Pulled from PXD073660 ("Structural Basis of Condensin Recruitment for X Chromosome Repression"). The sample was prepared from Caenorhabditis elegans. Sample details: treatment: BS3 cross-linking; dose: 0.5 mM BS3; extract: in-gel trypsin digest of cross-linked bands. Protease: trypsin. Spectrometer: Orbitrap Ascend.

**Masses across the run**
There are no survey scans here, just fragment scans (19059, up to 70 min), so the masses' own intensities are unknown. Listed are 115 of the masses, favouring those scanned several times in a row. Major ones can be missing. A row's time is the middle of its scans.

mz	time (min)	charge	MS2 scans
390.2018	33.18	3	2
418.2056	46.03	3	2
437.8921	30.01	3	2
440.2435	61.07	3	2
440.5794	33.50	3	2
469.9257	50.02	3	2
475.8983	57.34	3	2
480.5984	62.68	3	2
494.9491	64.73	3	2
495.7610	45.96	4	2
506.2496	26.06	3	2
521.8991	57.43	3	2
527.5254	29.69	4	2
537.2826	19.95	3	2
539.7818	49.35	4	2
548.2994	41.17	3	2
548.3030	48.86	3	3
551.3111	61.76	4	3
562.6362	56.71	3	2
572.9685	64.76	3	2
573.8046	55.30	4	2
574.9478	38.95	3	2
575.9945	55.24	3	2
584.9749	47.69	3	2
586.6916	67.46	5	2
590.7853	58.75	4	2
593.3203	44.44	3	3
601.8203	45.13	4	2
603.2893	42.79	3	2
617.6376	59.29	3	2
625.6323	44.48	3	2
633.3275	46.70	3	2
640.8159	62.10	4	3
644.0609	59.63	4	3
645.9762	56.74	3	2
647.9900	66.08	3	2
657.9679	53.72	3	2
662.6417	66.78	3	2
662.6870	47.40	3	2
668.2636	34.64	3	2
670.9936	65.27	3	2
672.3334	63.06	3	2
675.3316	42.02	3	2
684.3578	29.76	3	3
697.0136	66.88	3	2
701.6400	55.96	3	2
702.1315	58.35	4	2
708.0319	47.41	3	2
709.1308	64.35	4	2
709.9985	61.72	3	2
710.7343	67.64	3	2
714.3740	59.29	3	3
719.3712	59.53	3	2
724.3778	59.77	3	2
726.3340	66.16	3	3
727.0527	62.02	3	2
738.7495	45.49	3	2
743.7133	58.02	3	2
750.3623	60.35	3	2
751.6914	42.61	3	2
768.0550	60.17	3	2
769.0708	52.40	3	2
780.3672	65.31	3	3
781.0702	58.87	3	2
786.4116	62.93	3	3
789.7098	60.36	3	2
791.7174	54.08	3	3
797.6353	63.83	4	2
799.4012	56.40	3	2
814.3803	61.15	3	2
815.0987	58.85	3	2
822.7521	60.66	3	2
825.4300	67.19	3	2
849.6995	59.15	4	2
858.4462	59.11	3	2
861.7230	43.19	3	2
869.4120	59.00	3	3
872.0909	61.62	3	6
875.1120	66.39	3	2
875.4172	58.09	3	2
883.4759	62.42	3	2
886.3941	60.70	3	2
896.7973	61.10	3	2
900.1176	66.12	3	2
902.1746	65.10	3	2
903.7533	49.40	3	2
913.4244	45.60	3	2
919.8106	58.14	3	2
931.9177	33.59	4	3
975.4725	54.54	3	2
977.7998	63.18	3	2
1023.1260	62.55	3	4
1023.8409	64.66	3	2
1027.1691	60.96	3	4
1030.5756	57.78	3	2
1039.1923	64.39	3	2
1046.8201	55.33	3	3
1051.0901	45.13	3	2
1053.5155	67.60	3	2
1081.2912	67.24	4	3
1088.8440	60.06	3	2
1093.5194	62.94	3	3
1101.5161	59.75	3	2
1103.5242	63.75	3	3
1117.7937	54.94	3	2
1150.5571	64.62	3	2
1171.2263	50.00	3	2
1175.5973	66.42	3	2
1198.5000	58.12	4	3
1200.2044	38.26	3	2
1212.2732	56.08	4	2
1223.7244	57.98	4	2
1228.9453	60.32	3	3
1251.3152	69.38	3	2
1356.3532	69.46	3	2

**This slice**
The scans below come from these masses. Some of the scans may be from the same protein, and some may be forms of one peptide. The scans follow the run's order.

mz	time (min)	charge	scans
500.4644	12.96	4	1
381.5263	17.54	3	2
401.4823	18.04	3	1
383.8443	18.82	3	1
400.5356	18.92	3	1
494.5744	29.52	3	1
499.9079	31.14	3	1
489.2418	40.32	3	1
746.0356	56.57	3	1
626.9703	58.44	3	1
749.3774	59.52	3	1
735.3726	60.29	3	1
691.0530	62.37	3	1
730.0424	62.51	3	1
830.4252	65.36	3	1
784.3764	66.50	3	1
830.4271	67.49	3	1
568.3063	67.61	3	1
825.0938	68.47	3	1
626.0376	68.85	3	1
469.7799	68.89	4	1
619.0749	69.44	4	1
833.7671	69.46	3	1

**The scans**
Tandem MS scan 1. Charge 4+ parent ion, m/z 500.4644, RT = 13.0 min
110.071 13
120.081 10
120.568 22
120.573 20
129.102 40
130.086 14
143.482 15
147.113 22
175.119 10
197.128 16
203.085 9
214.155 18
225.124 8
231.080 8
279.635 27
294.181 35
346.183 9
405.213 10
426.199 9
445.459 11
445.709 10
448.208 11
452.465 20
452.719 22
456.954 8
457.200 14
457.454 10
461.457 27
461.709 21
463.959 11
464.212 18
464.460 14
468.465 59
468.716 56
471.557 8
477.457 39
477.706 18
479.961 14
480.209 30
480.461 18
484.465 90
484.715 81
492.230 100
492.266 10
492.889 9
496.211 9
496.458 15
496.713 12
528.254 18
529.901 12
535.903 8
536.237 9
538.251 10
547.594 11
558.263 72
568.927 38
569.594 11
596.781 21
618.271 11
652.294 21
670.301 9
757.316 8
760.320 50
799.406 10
Putative peptide: M[Dioxidation]MVEHM[Oxidation]HSTSKNDEFK - 45% or MM[Dioxidation]VEHM[Oxidation]HSTSKNDEFK - 30% or M[Dioxidation]M[Oxidation]VEHMHSTSKNDEFK - 5% or other - 20%
Too few site-determining ions to place the modification firmly.
Protein: Condensin complex subunit 1 (dpy-28, Q9U2M1)
Peaks accounted for under the best match: 110.071 (immonium H); 120.081 (immonium F); 129.102 (y1-H2O); 130.086 (y1-NH3); 147.113 (y1); 294.181 (y2); 405.213 (y3-H2O); 484.465 (p-CH4SO++++); 484.715 (p-CH4SO++++ iso1); 492.889 (y12+++); 496.211 (p-NH3++++); 496.458 (p-NH3++++ iso1); 496.713 (p-NH3++++ iso2); 528.254 (y9++); 535.903 (y13+++); 536.237 (y13+++ iso1); 538.251 (y4); 568.927 (y14+++); 596.781 (y10++); 652.294 (y5); 670.301 (y11++)

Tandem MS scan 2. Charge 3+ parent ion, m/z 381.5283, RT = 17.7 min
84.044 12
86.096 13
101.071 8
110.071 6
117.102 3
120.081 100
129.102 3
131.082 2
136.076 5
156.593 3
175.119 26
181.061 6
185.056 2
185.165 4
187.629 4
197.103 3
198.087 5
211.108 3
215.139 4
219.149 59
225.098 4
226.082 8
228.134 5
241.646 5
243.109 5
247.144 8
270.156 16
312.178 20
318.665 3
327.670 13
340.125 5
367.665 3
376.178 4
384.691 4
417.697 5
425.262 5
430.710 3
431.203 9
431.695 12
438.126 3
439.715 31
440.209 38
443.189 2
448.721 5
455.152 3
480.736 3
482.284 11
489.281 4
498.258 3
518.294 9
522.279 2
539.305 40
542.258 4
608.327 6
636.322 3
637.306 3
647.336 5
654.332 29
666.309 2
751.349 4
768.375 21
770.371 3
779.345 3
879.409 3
Putative peptide: FVQNDGGLHR - 99%
Protein: Condensin complex subunit 1 (dpy-28, Q9U2M1)
Peaks accounted for: 84.044 (immonium Q-NH3); 86.096 (immonium L/I); 101.071 (immonium Q); 110.071 (immonium H); 120.081 (immonium F); 156.593 (y2++); 175.119 (y1); 219.149 (a2); 228.134 (internal VQ); 241.646 (y4++); 243.109 (internal QN); 247.144 (b2); 270.156 (y5++); 312.178 (y2); 318.665 (y6-H2O++); 327.670 (y6++); 376.178 (y7-NH3++); 384.691 (y7++); 425.262 (y3); 439.715 (y8-H2O++); 440.209 (y8-NH3++); 448.721 (y8++); 482.284 (y4); 498.258 (y9++); 522.279 (y5-NH3); 539.305 (y5); 636.322 (y6-H2O); 637.306 (y6-NH3); 654.332 (y6); 751.349 (y7-NH3); 768.375 (y7); 879.409 (y8-NH3)

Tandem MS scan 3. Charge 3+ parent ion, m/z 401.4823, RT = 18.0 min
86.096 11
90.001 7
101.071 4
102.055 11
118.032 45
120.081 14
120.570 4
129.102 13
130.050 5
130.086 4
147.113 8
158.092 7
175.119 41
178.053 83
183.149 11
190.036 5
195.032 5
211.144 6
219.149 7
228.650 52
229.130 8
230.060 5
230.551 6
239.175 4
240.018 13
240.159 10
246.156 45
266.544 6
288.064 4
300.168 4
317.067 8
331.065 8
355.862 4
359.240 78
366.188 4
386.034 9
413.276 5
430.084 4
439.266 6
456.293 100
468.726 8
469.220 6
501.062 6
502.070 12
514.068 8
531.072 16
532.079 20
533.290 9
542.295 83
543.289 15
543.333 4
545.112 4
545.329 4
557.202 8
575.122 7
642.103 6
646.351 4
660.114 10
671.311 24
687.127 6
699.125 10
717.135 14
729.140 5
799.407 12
Putative peptide: M[Oxidation]SQDESPLAR and an iron(III) ion in place of three protons (+52.911 Da), position not fixed by the fragments - 90%
Protein: Condensin complex subunit 1 (dpy-28, Q9U2M1)
Peaks accounted for: 86.096 (immonium L/I); 101.071 (immonium Q); 102.055 (immonium E); 158.092 (y1-NH3); 175.119 (y1); 183.149 (internal PL-CO); 211.144 (internal PL); 228.650 (y4++); 229.130 (y2-NH3); 246.156 (y2); 359.240 (y3); 439.266 (y4-NH3); 456.293 (y4); 531.072 (b4); 642.103 (b5-H2O); 660.114 (b5); 729.140 (b6-H2O)

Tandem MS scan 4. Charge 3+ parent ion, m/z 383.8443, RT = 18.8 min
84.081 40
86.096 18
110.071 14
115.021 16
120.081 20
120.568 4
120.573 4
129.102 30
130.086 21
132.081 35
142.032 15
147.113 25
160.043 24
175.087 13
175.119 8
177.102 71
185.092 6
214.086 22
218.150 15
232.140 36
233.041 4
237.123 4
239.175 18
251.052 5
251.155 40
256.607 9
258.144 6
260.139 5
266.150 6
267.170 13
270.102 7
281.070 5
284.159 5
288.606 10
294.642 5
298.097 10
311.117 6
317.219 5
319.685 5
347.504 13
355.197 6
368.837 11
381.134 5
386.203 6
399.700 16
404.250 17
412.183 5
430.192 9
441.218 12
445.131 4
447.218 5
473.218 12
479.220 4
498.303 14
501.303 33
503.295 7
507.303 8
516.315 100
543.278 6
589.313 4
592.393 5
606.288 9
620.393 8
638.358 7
Putative peptide: [Carbamidomethyl]-FM[Oxidation]C[Carbamidomethyl]HPSVAK - 85% or other - 15%
Protein: Condensin complex subunit 1 (dpy-28, Q9U2M1)
Peaks accounted for: 84.081 (immonium K-NH3); 110.071 (immonium H); 120.081 (immonium F); 129.102 (y1-H2O); 130.086 (y1-NH3); 147.113 (y1); 177.102 (a1); 218.150 (y2); 251.155 (y5++); 258.144 (internal SVA); 266.150 (internal PSV-H2O); 284.159 (internal PSV); 317.219 (y3); 319.685 (y6++); 355.197 (internal PSVA); 399.700 (y7++); 404.250 (y4); 441.218 (y8-CH4SO++); 445.131 (internal M[Oxidation]C[Carbamidomethyl]H); 473.218 (y8++); 501.303 (y5); 638.358 (y6)

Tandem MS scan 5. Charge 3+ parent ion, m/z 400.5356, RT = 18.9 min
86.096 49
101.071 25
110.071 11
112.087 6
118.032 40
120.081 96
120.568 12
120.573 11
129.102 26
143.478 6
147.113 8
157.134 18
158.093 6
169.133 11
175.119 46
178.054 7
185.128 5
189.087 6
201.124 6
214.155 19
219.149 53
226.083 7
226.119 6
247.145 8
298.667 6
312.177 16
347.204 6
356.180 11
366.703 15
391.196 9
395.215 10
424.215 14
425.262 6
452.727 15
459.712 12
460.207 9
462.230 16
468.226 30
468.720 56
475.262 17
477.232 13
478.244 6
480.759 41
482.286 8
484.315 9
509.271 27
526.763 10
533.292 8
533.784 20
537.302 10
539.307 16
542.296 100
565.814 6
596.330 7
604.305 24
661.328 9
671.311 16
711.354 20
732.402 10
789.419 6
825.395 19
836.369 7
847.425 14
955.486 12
Relative to scan 2, this peptide measures about 57.02 Da heavier. Shared peaks include scan 2's b2, y1, y2, y3, y4 and y5. Moved by the same mass, divided by the ion's charge: scan 2's y6 to 711.354, y6++ to 356.180, y7 to 825.395, y8++ to 477.232, y9++ to 526.763.
Putative peptide: FVQND[Carbamidomethyl]GGLHR - 55% or FVQNDGGLH[Carbamidomethyl]R - 5% or other - 40%
Too few site-determining ions to place the modification firmly.
Protein: Condensin complex subunit 1 (dpy-28, Q9U2M1), if the peptide is right
Peaks accounted for under the best match: 86.096 (immonium L/I); 101.071 (immonium Q); 110.071 (immonium H); 112.087 (immonium R-NH3); 120.081 (immonium F); 158.093 (y1-NH3); 175.119 (y1); 219.149 (a2); 247.145 (b2); 312.177 (y2); 347.204 (a3); 356.180 (y6++); 425.262 (y3); 468.226 (y8-H2O++); 468.720 (y8-NH3++); 477.232 (y8++); 482.286 (y4); 526.763 (y9++); 539.307 (y5); 711.354 (y6); 825.395 (y7)

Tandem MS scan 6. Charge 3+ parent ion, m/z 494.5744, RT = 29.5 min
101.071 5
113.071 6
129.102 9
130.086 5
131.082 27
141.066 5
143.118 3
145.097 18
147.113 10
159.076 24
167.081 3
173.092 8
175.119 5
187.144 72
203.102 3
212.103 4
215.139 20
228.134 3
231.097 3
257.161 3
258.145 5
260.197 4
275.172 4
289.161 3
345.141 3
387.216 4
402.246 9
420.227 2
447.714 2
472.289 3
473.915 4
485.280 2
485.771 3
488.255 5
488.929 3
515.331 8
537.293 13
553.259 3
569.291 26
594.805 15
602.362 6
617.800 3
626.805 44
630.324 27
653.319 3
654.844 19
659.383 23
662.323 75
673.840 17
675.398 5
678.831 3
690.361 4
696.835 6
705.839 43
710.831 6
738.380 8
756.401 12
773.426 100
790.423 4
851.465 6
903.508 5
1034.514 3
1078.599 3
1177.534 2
Putative peptide: ASADSM[Oxidation]IDRVC[Carbamidomethyl]IK - 99%
Protein: Condensin complex subunit 1 (dpy-28, Q9U2M1)
Peaks accounted for: 129.102 (y1-H2O); 130.086 (y1-NH3); 131.082 (a2); 141.066 (b2-H2O); 147.113 (y1); 159.076 (b2); 212.103 (b3-H2O); 260.197 (y2); 345.141 (b4); 420.227 (y3); 537.293 (y9-CH4SO++); 569.291 (y9++); 594.805 (y10-CH4SO++); 617.800 (y10-H2O++); 626.805 (y10++); 630.324 (y11-CH4SO++); 653.319 (y11-H2O++); 662.323 (y11++); 673.840 (y12-CH4SO++); 675.398 (y5); 696.835 (y12-H2O++); 705.839 (y12++); 790.423 (y6); 903.508 (y7)

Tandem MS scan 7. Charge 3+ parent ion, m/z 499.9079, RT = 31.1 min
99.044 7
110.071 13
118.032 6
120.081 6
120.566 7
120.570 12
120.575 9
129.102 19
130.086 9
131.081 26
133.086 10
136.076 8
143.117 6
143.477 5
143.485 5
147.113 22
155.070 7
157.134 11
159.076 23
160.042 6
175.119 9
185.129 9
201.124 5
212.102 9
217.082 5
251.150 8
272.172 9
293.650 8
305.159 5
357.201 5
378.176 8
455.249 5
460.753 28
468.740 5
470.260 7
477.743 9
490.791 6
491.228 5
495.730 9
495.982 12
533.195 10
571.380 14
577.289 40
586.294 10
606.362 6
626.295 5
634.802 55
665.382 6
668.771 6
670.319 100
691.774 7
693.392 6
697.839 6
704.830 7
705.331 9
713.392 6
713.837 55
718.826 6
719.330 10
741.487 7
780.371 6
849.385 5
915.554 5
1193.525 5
Putative peptide: ASADSM[Dioxidation]IDRVC[Carbamidomethyl]IK - 35% or other - 65%
Protein: Condensin complex subunit 1 (dpy-28, Q9U2M1), if the peptide is right
Peaks accounted for: 129.102 (y1-H2O); 130.086 (y1-NH3); 131.081 (a2); 147.113 (y1); 159.076 (b2); 212.102 (b3-H2O); 577.289 (y9++); 626.295 (y10-NH3++); 634.802 (y10++); 670.319 (y11++); 704.830 (y12-H2O++); 705.331 (y12-H2O++ iso1); 713.837 (y12++)

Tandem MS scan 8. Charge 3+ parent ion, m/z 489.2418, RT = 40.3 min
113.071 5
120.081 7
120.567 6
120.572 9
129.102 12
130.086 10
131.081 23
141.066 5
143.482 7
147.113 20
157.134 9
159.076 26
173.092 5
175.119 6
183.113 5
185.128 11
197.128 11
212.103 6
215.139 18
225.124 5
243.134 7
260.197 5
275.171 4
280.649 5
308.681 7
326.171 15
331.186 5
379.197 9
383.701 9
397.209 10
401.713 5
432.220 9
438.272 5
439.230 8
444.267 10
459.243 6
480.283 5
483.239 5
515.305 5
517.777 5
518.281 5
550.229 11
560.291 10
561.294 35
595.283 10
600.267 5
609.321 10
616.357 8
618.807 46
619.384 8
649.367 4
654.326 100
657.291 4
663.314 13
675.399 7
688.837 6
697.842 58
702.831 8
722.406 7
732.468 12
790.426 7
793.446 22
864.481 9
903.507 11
Compared with scan 6, this peptide measures about 16.00 Da lighter. Recurring here: that scan's b2, y1, y2, y5, y6 and y7. Moved by the same mass, divided by the ion's charge: that scan's y9++ to 561.294, y10++ to 618.807, y11++ to 654.326, y12++ to 697.842.
Putative peptide: ASADSMIDRVC[Carbamidomethyl]IK - 99%
Protein: Condensin complex subunit 1 (dpy-28, Q9U2M1)
Peaks accounted for: 129.102 (y1-H2O); 130.086 (y1-NH3); 131.081 (a2); 141.066 (b2-H2O); 147.113 (y1); 159.076 (b2); 212.103 (b3-H2O); 260.197 (y2); 483.239 (p-H2O+++); 517.777 (y8++); 518.281 (y8++ iso1); 561.294 (y9++); 618.807 (y10++); 654.326 (y11++); 675.399 (y5); 688.837 (y12-H2O++); 697.842 (y12++); 790.426 (y6); 903.507 (y7)

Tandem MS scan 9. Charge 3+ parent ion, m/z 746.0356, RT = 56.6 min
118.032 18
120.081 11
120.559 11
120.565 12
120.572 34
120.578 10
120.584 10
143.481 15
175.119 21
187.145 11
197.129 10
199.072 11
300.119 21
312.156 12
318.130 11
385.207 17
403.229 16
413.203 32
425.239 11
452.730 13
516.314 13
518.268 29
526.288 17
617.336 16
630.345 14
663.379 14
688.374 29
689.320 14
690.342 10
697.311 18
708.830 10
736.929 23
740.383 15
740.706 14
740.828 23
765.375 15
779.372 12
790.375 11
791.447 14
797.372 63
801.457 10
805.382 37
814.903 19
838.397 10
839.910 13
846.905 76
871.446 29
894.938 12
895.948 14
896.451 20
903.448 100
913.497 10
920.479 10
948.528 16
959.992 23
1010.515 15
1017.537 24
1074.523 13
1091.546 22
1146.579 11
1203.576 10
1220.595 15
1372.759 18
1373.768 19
Putative peptide: ESTILVLSHLM[Dioxidation]SNDM[Oxidation]IQTR - 85% or other - 15%
Protein: Condensin complex subunit 1 (dpy-28, Q9U2M1)
Peaks accounted for: 175.119 (y1); 199.072 (b2-H2O); 300.119 (b3-H2O); 318.130 (b3); 413.203 (b4-H2O); 526.288 (b5-H2O); 697.311 (y11++); 708.830 (y12-CH4SO++); 740.828 (y12++); 765.375 (y13-CH4SO++); 779.372 (y6); 797.372 (y13++); 814.903 (y14-CH4SO++); 838.397 (y14-NH3++); 846.905 (y14++); 871.446 (y15-CH4SO++); 894.938 (y15-NH3++); 903.448 (y15++); 959.992 (y16++); 1010.515 (y17++)

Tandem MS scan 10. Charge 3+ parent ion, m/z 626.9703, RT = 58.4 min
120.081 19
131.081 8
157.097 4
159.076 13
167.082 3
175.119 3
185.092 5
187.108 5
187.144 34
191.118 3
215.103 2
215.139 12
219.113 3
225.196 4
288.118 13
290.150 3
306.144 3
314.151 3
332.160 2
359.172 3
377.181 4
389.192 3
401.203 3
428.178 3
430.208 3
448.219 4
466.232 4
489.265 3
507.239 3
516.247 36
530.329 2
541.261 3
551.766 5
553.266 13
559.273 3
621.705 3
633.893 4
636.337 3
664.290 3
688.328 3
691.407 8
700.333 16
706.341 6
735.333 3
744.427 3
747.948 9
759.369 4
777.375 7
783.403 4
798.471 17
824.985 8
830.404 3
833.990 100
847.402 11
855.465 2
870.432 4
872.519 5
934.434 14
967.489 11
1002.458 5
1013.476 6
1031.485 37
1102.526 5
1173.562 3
Putative peptide: SAEISAFAAPSFFSAM[Oxidation]TK - 99%
Protein: Condensin complex subunit 1 (dpy-28, Q9U2M1)
Peaks accounted for: 120.081 (immonium F); 131.081 (a2); 157.097 (internal PS-CO); 159.076 (b2); 167.082 (internal PS-H2O); 185.092 (internal PS); 191.118 (internal AF-CO); 219.113 (internal AF); 288.118 (b3); 290.150 (internal AFA); 306.144 (internal SAF); 314.151 (internal PSF-H2O); 332.160 (internal PSF); 377.181 (y3-H2O); 401.203 (b4); 448.219 (y4-H2O); 466.232 (y4); 489.265 (y5-CH4SO); 507.239 (y9-H2O++); 516.247 (y9++); 541.261 (b6-H2O); 551.766 (y10++); 553.266 (y5); 559.273 (b6); 636.337 (y6-CH4SO); 688.328 (b7-H2O); 700.333 (y6); 706.341 (b7); 759.369 (b8-H2O); 777.375 (b8); 783.403 (y7-CH4SO); 830.404 (b9-H2O); 847.402 (y7); 870.432 (y8-CH4SO); 934.434 (y8); 967.489 (y9-CH4SO); 1013.476 (y9-H2O); 1031.485 (y9); 1102.526 (y10); 1173.562 (y11)

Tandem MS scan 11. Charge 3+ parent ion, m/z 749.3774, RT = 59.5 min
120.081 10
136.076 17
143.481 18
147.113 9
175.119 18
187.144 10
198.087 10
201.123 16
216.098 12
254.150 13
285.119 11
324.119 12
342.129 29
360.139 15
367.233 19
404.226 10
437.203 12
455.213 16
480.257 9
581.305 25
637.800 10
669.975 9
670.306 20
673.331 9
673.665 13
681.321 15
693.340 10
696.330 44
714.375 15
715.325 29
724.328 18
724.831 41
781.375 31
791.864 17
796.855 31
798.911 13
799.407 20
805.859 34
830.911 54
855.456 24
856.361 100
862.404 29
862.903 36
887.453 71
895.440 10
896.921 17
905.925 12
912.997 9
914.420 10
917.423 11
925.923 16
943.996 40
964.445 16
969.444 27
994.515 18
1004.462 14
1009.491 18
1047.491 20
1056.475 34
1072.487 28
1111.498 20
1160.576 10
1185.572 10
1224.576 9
Putative peptide: [Acetyl]-ESTILVLSHLM[Oxidation]SNDMIQTR - 70% or [Acetyl]-ESTILVLSHLMSNDM[Oxidation]IQTR - 10% or other - 20%
Too few site-determining ions to place the modification firmly.
Protein: Condensin complex subunit 1 (dpy-28, Q9U2M1), if the peptide is right
Peaks accounted for under the best match: 175.119 (y1); 342.129 (b3-H2O); 360.139 (b3); 404.226 (y3); 455.213 (b4-H2O); 681.321 (y11++); 724.831 (y12++); 781.375 (y13++); 798.911 (y14-CH4SO++); 799.407 (y14-CH4SO++ iso1); 830.911 (y14++); 855.456 (y15-CH4SO++); 887.453 (y15++); 943.996 (y16++); 964.445 (y8); 994.515 (y17++); 1047.491 (y9-CH4SO); 1111.498 (y9); 1160.576 (y10-CH4SO); 1224.576 (y10)

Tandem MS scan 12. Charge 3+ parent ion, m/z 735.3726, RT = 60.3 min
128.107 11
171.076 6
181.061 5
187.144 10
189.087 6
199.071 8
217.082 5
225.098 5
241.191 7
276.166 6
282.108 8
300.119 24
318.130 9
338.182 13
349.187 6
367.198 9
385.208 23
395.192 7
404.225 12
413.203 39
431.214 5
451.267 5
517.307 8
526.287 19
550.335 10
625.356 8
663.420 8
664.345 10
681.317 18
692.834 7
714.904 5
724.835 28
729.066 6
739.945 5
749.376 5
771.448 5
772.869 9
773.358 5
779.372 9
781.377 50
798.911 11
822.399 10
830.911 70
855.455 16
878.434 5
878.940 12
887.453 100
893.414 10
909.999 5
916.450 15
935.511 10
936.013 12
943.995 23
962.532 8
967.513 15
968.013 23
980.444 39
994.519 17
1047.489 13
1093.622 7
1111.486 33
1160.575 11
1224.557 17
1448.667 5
Compared with scan 9, the neutral mass is about 31.99 Da lighter. Shared peaks include scan 9's b3 and y6. Moved by the same mass, divided by the ion's charge: that scan's y11++ to 681.317, y12++ to 724.835, y13++ to 781.377, y14++ to 830.911, y15++ to 887.453.
Putative peptide: ESTILVLSHLMSNDM[Oxidation]IQTR - 99%
Protein: Condensin complex subunit 1 (dpy-28, Q9U2M1)
Peaks accounted for: 189.087 (a2); 199.071 (b2-H2O); 217.082 (b2); 225.098 (internal SH); 276.166 (y2); 300.119 (b3-H2O); 318.130 (b3); 338.182 (internal LSH); 404.225 (y3); 413.203 (b4-H2O); 431.214 (b4); 451.267 (internal LSHL); 517.307 (y4); 526.287 (b5-H2O); 625.356 (b6-H2O); 664.345 (y5); 681.317 (y11++); 692.834 (y12-CH4SO++); 724.835 (y12++); 749.376 (y13-CH4SO++); 772.869 (y13-NH3++); 779.372 (y6); 781.377 (y13++); 798.911 (y14-CH4SO++); 822.399 (y14-NH3++); 830.911 (y14++); 855.455 (y15-CH4SO++); 878.940 (y15-NH3++); 887.453 (y15++); 893.414 (y7); 916.450 (y8-CH4SO); 943.995 (y16++); 962.532 (b9-H2O); 980.444 (y8); 994.519 (y17++); 1047.489 (y9-CH4SO); 1093.622 (b10); 1111.486 (y9); 1160.575 (y10-CH4SO); 1448.667 (y12)

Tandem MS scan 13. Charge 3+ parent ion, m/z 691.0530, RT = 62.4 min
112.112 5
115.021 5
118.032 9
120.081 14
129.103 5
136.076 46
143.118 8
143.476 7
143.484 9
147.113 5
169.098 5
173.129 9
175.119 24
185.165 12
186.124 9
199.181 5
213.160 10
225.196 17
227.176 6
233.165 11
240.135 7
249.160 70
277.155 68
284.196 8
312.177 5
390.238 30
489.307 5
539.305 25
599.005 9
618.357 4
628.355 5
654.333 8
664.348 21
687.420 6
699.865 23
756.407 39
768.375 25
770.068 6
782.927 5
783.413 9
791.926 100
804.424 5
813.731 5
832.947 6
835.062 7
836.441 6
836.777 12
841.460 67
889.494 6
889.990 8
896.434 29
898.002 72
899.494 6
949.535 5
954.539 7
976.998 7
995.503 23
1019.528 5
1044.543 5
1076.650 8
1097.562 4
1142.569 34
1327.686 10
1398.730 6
Relative to scan 2, the neutral mass is about 928.57 Da heavier. The peaks in common include scan 2's y1, y2, y5, y6 and y7.
Putative peptide: YLLVALAK[Carbamidomethyl]FVQNDGGLHR - 90%
Protein: Condensin complex subunit 1 (dpy-28, Q9U2M1)
Peaks accounted for: 120.081 (immonium F); 136.076 (immonium Y); 175.119 (y1); 185.165 (internal LV-CO); 199.181 (internal LL-CO); 213.160 (internal LV); 227.176 (internal LL); 249.160 (a2); 277.155 (b2); 284.196 (internal LVA); 312.177 (y2); 390.238 (b3); 489.307 (b4); 539.305 (y5); 599.005 (y16+++); 654.333 (y6); 664.348 (y11++); 699.865 (y12++); 756.407 (y13++); 768.375 (y7); 782.927 (y14-H2O++); 783.413 (y14-NH3++); 791.926 (y14++); 832.947 (y15-NH3++); 841.460 (y15++); 889.494 (y16-NH3++); 889.990 (y16-NH3++ iso1); 896.434 (y8); 898.002 (y16++); 954.539 (y17++); 995.503 (y9); 1076.650 (b9); 1142.569 (y10); 1327.686 (y11); 1398.730 (y12)

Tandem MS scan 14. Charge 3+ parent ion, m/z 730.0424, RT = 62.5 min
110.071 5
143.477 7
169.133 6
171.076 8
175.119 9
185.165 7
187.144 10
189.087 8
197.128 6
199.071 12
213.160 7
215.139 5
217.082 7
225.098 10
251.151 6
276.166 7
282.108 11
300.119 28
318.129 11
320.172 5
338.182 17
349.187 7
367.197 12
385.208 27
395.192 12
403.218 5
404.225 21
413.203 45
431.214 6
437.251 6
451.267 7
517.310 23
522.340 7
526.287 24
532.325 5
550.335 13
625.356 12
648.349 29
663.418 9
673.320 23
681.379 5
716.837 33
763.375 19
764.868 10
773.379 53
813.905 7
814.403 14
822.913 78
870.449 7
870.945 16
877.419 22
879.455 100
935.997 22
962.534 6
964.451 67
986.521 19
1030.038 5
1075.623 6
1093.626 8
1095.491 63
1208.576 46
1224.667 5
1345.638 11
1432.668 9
Compared with scan 12, this peptide measures about 15.99 Da lighter. Recurring here: that scan's b2, b3, b4, b10, y2, y3 and y4. Moved by the same mass: scan 12's y5 to 648.349, y6 to 763.375, y7 to 877.419, y8 to 964.451, y9 to 1095.491.
Putative peptide: ESTILVLSHLMSNDMIQTR - 99%
Protein: Condensin complex subunit 1 (dpy-28, Q9U2M1)
Peaks accounted for: 110.071 (immonium H); 175.119 (y1); 185.165 (internal LV-CO); 187.144 (internal TI-CO); 189.087 (a2); 197.128 (internal TI-H2O); 199.071 (b2-H2O); 213.160 (internal LV); 215.139 (internal TI); 217.082 (b2); 225.098 (internal SH); 251.151 (internal HL); 276.166 (y2); 300.119 (b3-H2O); 318.129 (b3); 320.172 (internal LSH-H2O); 338.182 (internal LSH); 403.218 (a4); 404.225 (y3); 413.203 (b4-H2O); 431.214 (b4); 437.251 (internal VLSH); 451.267 (internal LSHL); 517.310 (y4); 526.287 (b5-H2O); 625.356 (b6-H2O); 648.349 (y5); 673.320 (y11++); 716.837 (y12++); 763.375 (y6); 764.868 (y13-NH3++); 773.379 (y13++); 813.905 (y14-H2O++); 814.403 (y14-NH3++); 822.913 (y14++); 870.449 (y15-H2O++); 870.945 (y15-NH3++); 877.419 (y7); 879.455 (y15++); 935.997 (y16++); 962.534 (b9-H2O); 964.451 (y8); 986.521 (y17++); 1030.038 (y18++); 1075.623 (b10-H2O); 1093.626 (b10); 1095.491 (y9); 1208.576 (y10); 1224.667 (b11); 1345.638 (y11); 1432.668 (y12)

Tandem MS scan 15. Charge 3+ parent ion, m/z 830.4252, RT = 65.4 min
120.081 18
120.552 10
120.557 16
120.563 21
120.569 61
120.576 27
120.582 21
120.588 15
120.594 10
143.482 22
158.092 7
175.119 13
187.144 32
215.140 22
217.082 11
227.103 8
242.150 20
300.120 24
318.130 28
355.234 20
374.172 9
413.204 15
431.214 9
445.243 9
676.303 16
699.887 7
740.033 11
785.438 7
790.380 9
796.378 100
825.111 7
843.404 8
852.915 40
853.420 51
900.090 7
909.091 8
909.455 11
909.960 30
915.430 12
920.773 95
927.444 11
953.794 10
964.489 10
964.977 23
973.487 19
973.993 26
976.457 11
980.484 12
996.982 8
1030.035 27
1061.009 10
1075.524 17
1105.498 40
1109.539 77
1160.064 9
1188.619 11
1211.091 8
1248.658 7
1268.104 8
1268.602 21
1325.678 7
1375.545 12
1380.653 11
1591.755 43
Putative peptide: TDTIIQLLPEFLYH[Oxidation]LSNGNER - 70% or other - 30%
Protein: Condensin complex subunit 1 (dpy-28, Q9U2M1), if the peptide is right
Peaks accounted for: 120.081 (immonium F); 158.092 (y1-NH3); 175.119 (y1); 217.082 (b2); 300.120 (b3-H2O); 318.130 (b3); 355.234 (internal IIQ); 374.172 (internal PEF); 413.204 (b4-H2O); 431.214 (b4); 676.303 (y6); 785.438 (b7); 796.378 (y13++); 852.915 (y14++); 853.420 (y14++ iso1); 909.455 (y15++); 964.489 (y16-H2O++); 964.977 (y16-NH3++); 973.487 (y16++); 973.993 (y16++ iso1); 1030.035 (y17++); 1105.498 (y9); 1591.755 (y13)

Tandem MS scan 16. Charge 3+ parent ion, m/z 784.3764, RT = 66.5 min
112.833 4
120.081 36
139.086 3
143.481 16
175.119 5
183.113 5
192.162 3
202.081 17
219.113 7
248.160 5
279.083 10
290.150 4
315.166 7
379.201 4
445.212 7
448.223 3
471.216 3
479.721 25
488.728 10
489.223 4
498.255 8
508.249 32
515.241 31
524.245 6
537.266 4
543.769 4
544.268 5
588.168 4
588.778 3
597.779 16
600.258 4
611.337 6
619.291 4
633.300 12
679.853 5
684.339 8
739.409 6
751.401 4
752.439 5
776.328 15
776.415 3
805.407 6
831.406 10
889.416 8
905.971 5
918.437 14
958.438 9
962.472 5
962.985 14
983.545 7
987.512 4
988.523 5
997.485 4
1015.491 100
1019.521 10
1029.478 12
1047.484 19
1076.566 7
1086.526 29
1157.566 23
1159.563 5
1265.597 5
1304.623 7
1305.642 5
Putative peptide: M[Oxidation]MPLSAEISAFAAPSFFSAMTK - 80% or MM[Oxidation]PLSAEISAFAAPSFFSAMTK - 15%
Too few site-determining ions to place the modification firmly.
Protein: Condensin complex subunit 1 (dpy-28, Q9U2M1)
Peaks accounted for under the best match: 120.081 (immonium F); 219.113 (internal AF); 248.160 (y2); 279.083 (b2); 290.150 (internal AFA); 379.201 (y3); 489.223 (b4); 498.255 (internal PLSAE); 508.249 (y9++); 537.266 (y5); 543.769 (y10++); 544.268 (y10++ iso1); 611.337 (internal PLSAEI); 684.339 (y6); 776.328 (b7); 831.406 (y7); 889.416 (b8); 918.437 (y8); 958.438 (b9-H2O); 997.485 (y9-H2O); 1015.491 (y9); 1029.478 (b10-H2O); 1047.484 (b10); 1086.526 (y10); 1157.566 (y11); 1265.597 (b12); 1304.623 (y12)

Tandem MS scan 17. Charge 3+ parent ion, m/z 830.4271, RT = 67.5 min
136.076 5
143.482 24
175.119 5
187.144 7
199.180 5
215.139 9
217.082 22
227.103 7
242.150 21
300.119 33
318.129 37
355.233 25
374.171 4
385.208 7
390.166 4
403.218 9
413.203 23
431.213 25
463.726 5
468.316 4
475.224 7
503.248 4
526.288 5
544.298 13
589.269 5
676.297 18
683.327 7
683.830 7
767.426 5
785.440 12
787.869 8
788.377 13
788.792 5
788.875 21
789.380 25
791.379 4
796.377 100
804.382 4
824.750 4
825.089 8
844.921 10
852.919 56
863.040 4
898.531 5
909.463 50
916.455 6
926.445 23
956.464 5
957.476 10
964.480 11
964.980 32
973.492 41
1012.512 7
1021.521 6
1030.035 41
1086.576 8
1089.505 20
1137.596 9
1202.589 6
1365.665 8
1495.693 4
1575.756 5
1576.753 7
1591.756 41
Putative peptide: no peptide assigned

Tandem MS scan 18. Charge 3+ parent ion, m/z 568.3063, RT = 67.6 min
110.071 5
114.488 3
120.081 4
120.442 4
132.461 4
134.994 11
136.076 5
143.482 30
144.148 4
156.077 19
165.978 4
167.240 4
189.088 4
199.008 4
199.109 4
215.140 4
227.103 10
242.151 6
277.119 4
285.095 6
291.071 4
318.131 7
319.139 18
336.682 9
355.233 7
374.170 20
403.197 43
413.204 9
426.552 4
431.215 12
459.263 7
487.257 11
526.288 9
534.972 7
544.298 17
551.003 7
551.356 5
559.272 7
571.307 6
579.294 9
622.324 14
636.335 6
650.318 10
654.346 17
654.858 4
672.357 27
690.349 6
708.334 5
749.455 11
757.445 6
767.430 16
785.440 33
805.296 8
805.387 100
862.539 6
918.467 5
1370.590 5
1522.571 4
Putative peptide: TDTIIQLLPEFLYH - 99%
Protein: Condensin complex subunit 1 (dpy-28, Q9U2M1)
Peaks accounted for: 110.071 (immonium H); 120.081 (immonium F); 136.076 (immonium Y); 156.077 (y1); 189.088 (a2); 199.109 (internal PE-CO); 215.140 (internal TI); 227.103 (internal PE); 242.151 (internal IQ); 277.119 (internal EF); 318.131 (b3); 319.139 (y2); 355.233 (internal IIQ); 374.170 (internal PEF); 403.197 (y6++); 413.204 (b4-H2O); 431.215 (b4); 487.257 (internal LPEF); 526.288 (b5-H2O); 544.298 (b5); 571.307 (y9-H2O++); 579.294 (y4); 650.318 (internal PEFLY); 654.346 (b6-H2O); 672.357 (b6); 708.334 (y5); 757.445 (a7); 767.430 (b7-H2O); 785.440 (b7); 805.387 (y6); 918.467 (y7)

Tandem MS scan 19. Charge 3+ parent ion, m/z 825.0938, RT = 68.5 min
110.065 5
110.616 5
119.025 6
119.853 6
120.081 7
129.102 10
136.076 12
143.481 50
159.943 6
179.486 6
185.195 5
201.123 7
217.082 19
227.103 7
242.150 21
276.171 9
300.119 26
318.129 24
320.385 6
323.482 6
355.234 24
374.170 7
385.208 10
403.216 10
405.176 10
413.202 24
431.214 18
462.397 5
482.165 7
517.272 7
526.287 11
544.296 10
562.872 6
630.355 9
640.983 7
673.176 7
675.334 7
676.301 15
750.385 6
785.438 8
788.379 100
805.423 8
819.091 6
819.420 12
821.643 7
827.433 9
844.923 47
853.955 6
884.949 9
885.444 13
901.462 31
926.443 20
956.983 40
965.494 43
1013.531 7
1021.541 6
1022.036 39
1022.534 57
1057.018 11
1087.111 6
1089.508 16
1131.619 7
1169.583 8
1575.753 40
Compared with scan 18, the neutral mass is about 770.36 Da heavier. The peaks in common include that scan's b3, b4, b5 and b7. Shifted by that mass, divided by the ion's charge: scan 18's y1 to 926.443 (y8 here), y2 to 1089.508 (y9 here), y6 to 1575.753 (y13 here), y6++ to 788.379 (y13++ here).
Putative peptide: TDTIIQLLPEFLYHLSNGNER - 99%
Protein: Condensin complex subunit 1 (dpy-28, Q9U2M1)
Peaks accounted for: 120.081 (immonium F); 136.076 (immonium Y); 201.123 (internal LS); 217.082 (b2); 227.103 (internal PE); 242.150 (internal IQ); 300.119 (b3-H2O); 318.129 (b3); 355.234 (internal IIQ); 374.170 (internal PEF); 403.216 (a4); 413.202 (b4-H2O); 431.214 (b4); 526.287 (b5-H2O); 544.296 (b5); 675.334 (y11++); 676.301 (y6); 785.438 (b7); 788.379 (y13++); 819.091 (p-H2O+++); 819.420 (p-NH3+++); 844.923 (y14++); 901.462 (y15++); 926.443 (y8); 956.983 (y16-NH3++); 965.494 (y16++); 1013.531 (y17-NH3++); 1022.036 (y17++); 1022.534 (y17++ iso1); 1089.508 (y9); 1575.753 (y13)

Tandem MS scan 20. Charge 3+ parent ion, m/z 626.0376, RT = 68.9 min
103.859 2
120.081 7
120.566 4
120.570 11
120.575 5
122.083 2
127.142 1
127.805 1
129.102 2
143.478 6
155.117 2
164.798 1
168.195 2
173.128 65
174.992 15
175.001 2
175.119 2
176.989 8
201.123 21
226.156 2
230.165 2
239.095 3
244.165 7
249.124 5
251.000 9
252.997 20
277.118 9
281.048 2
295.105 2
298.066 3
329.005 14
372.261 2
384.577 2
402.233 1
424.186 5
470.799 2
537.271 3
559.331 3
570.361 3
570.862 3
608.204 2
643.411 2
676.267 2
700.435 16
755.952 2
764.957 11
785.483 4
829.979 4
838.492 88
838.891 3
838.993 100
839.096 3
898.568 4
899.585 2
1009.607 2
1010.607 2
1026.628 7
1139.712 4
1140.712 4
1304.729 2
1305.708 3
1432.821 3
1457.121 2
Putative peptide: TVFEFLIQLLK[Carbamidomethyl]DKPK - 50% or TVFEFLIQLLKD[Carbamidomethyl]KPK - 20% or other - 30%
Too few site-determining ions to place the modification firmly.
Protein: Condensin complex subunit 1 (dpy-28, Q9U2M1), if the peptide is right
Peaks accounted for under the best match: 120.081 (immonium F); 129.102 (y1-H2O); 173.128 (a2); 201.123 (b2); 226.156 (y2-H2O); 244.165 (y2); 249.124 (internal FE-CO); 277.118 (internal FE); 372.261 (y3); 424.186 (internal FEF); 537.271 (internal FEFL); 559.331 (y13+++); 570.361 (y9++); 570.862 (y9++ iso1); 700.435 (y11++); 755.952 (y12-H2O++); 764.957 (y12++); 785.483 (y6); 829.979 (y13-NH3++); 838.492 (y13++); 838.993 (y13++ iso1); 898.568 (y7); 1009.607 (y8-NH3); 1010.607 (y8-NH3 iso1); 1026.628 (y8); 1139.712 (y9); 1140.712 (y9 iso1)

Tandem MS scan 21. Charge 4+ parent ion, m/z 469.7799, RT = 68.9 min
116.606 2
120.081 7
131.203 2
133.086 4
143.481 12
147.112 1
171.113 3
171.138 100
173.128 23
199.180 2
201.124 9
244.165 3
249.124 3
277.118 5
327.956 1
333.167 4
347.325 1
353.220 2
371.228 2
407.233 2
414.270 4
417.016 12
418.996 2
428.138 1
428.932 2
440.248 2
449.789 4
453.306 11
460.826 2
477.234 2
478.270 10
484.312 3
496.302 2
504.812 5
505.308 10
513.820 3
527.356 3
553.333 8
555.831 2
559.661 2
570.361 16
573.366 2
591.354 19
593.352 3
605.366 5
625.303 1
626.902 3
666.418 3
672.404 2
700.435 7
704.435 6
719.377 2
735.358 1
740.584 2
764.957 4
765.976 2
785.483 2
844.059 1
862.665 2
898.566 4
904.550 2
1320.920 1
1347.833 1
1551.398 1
Putative peptide: TVFEFLIQLLK[Carbamidomethyl]DKPK - 30% or TVFEFLIQLLKDK[Carbamidomethyl]PK - 30% or TVFEFLIQLLKD[Carbamidomethyl]KPK - 10% or other - 30%
Too few site-determining ions to place the modification firmly.
Protein: Condensin complex subunit 1 (dpy-28, Q9U2M1), if the peptide is right
Peaks accounted for under the best match: 120.081 (immonium F); 147.112 (y1); 173.128 (a2); 201.124 (b2); 244.165 (y2); 449.789 (y7++); 477.234 (b4); 504.812 (y8-H2O++); 505.308 (y8-NH3++); 513.820 (y8++); 570.361 (y9++); 626.902 (y10++); 672.404 (y5); 700.435 (y11++); 719.377 (b6-H2O); 764.957 (y12++); 785.483 (y6); 898.566 (y7)

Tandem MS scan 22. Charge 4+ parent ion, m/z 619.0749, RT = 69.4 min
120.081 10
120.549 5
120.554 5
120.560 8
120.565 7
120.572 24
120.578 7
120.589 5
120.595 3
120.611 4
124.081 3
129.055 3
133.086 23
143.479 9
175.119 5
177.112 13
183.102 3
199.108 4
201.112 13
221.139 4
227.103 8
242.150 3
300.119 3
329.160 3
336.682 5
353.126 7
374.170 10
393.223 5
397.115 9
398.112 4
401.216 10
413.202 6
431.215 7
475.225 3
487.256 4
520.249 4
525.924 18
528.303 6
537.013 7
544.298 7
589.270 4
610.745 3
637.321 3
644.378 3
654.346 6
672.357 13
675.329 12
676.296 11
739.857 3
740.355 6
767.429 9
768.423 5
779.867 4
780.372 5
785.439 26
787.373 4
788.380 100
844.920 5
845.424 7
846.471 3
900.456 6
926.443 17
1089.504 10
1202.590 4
The same neutral mass as scan 19, at another charge. Shared peaks include that scan's b5, b7, y6, y8, y9, y11++, y13++ and y14++.
Putative peptide: TDTIIQLLPEFLYHLSNGNER - 99%
Protein: Condensin complex subunit 1 (dpy-28, Q9U2M1)
Peaks accounted for: 120.081 (immonium F); 175.119 (y1); 199.108 (internal PE-CO); 227.103 (internal PE); 242.150 (internal IQ); 300.119 (b3-H2O); 374.170 (internal PEF); 413.202 (b4-H2O); 431.215 (b4); 475.225 (y4); 487.256 (internal LPEF); 525.924 (y13+++); 544.298 (b5); 589.270 (y5); 654.346 (b6-H2O); 672.357 (b6); 675.329 (y11++); 676.296 (y6); 739.857 (y12++); 767.429 (b7-H2O); 768.423 (b7-NH3); 779.867 (y13-NH3++); 780.372 (y13-NH3++ iso1); 785.439 (b7); 787.373 (internal PEFLYH); 788.380 (y13++); 844.920 (y14++); 845.424 (y14++ iso1); 926.443 (y8); 1089.504 (y9); 1202.590 (y10)

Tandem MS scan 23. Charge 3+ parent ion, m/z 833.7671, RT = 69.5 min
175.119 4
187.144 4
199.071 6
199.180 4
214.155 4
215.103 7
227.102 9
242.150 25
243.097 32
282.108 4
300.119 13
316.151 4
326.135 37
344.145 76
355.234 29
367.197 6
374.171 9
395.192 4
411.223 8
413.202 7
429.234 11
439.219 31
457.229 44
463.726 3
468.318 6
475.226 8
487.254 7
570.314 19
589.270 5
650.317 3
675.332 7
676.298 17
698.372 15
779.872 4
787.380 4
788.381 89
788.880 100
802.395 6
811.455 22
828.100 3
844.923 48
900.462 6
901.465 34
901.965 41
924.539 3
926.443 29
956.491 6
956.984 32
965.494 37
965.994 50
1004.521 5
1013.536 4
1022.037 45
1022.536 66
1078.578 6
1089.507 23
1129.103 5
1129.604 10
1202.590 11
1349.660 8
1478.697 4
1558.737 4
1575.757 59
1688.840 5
Compared with scan 22, this peptide measures about 26.01 Da heavier. Shared peaks include scan 22's y5, y6, y8, y9, y10, y11++, y13++ and y14++. Shifted by that mass: scan 22's b4 to 457.229, b5 to 570.314, b6 to 698.372, b7 to 811.455.
Putative peptide: [Delta:H(2)C(2)]-TDTIIQLLPEFLYHLSNGNER - 85% or other - 15%
Protein: Condensin complex subunit 1 (dpy-28, Q9U2M1)
Peaks accounted for: 175.119 (y1); 214.155 (internal IQ-CO); 215.103 (a2); 227.102 (internal PE); 242.150 (internal IQ); 243.097 (b2); 316.151 (a3); 326.135 (b3-H2O); 344.145 (b3); 355.234 (internal IIQ); 374.171 (internal PEF); 395.192 (y7++); 429.234 (a4); 439.219 (b4-H2O); 457.229 (b4); 463.726 (y8++); 468.318 (internal IIQL); 475.226 (y4); 487.254 (internal LPEF); 570.314 (b5); 589.270 (y5); 650.317 (internal PEFLY); 675.332 (y11++); 676.298 (y6); 698.372 (b6); 779.872 (y13-NH3++); 787.380 (internal PEFLYH); 788.381 (y13++); 788.880 (y13++ iso1); 811.455 (b7); 844.923 (y14++); 901.465 (y15++); 901.965 (y15++ iso1); 924.539 (b8); 926.443 (y8); 956.491 (y16-H2O++); 956.984 (y16-NH3++); 965.494 (y16++); 965.994 (y16++ iso1); 1004.521 (b17-NH3++); 1022.037 (y17++); 1022.536 (y17++ iso1); 1078.578 (y18++); 1089.507 (y9); 1129.103 (y19++); 1129.604 (y19++ iso1); 1202.590 (y10); 1349.660 (y11); 1478.697 (y12); 1558.737 (y13-NH3); 1575.757 (y13); 1688.840 (y14)

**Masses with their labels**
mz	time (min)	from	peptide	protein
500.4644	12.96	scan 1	M[Dioxidation]MVEHM[Oxidation]HSTSKNDEFK (site uncertain)	dpy-28
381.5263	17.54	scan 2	FVQNDGGLHR	dpy-28
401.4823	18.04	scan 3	M[Oxidation]SQDESPLAR plus an iron(III) ion in place of three protons (+52.911 Da), site not determined	dpy-28
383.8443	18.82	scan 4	[Carbamidomethyl]-FM[Oxidation]C[Carbamidomethyl]HPSVAK	dpy-28
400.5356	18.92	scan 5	FVQND[Carbamidomethyl]GGLHR (uncertain)	dpy-28, if the peptide is right
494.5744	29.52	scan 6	ASADSM[Oxidation]IDRVC[Carbamidomethyl]IK	dpy-28
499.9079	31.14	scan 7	ASADSM[Dioxidation]IDRVC[Carbamidomethyl]IK (only a guess)	dpy-28, if the peptide is right
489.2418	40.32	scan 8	ASADSMIDRVC[Carbamidomethyl]IK	dpy-28
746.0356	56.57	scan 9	ESTILVLSHLM[Dioxidation]SNDM[Oxidation]IQTR	dpy-28
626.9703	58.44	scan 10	SAEISAFAAPSFFSAM[Oxidation]TK	dpy-28
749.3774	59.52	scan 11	[Acetyl]-ESTILVLSHLM[Oxidation]SNDMIQTR (uncertain)	dpy-28, if the peptide is right
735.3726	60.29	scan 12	ESTILVLSHLMSNDM[Oxidation]IQTR	dpy-28
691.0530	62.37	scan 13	YLLVALAK[Carbamidomethyl]FVQNDGGLHR	dpy-28
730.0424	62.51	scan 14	ESTILVLSHLMSNDMIQTR	dpy-28
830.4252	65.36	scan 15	TDTIIQLLPEFLYH[Oxidation]LSNGNER (uncertain)	dpy-28, if the peptide is right
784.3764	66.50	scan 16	M[Oxidation]MPLSAEISAFAAPSFFSAMTK (site uncertain)	dpy-28
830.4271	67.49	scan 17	not assigned	-
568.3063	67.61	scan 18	TDTIIQLLPEFLYH	dpy-28
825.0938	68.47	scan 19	TDTIIQLLPEFLYHLSNGNER	dpy-28
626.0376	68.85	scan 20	TVFEFLIQLLK[Carbamidomethyl]DKPK (uncertain)	dpy-28, if the peptide is right
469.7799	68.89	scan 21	TVFEFLIQLLK[Carbamidomethyl]DKPK (only a guess)	dpy-28, if the peptide is right
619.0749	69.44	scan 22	TDTIIQLLPEFLYHLSNGNER	dpy-28
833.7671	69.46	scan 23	[Delta:H(2)C(2)]-TDTIIQLLPEFLYHLSNGNER	dpy-28

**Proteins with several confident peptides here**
- Scans 1, 2, 3, 4, 6, 8, 9, 10, 12, 13, 14, 16, 18, 19, 22 and 23: 11 peptides of Condensin complex subunit 1 (dpy-28, Q9U2M1). These scans cover residues 1152-1173, 1208-1236, 1268-1288, 1311-1323, 1337-1354, 1365-1373 and 1377-1392 of its 1499 residues. Scans 5, 7, 11, 15, 20 and 21 may belong here too.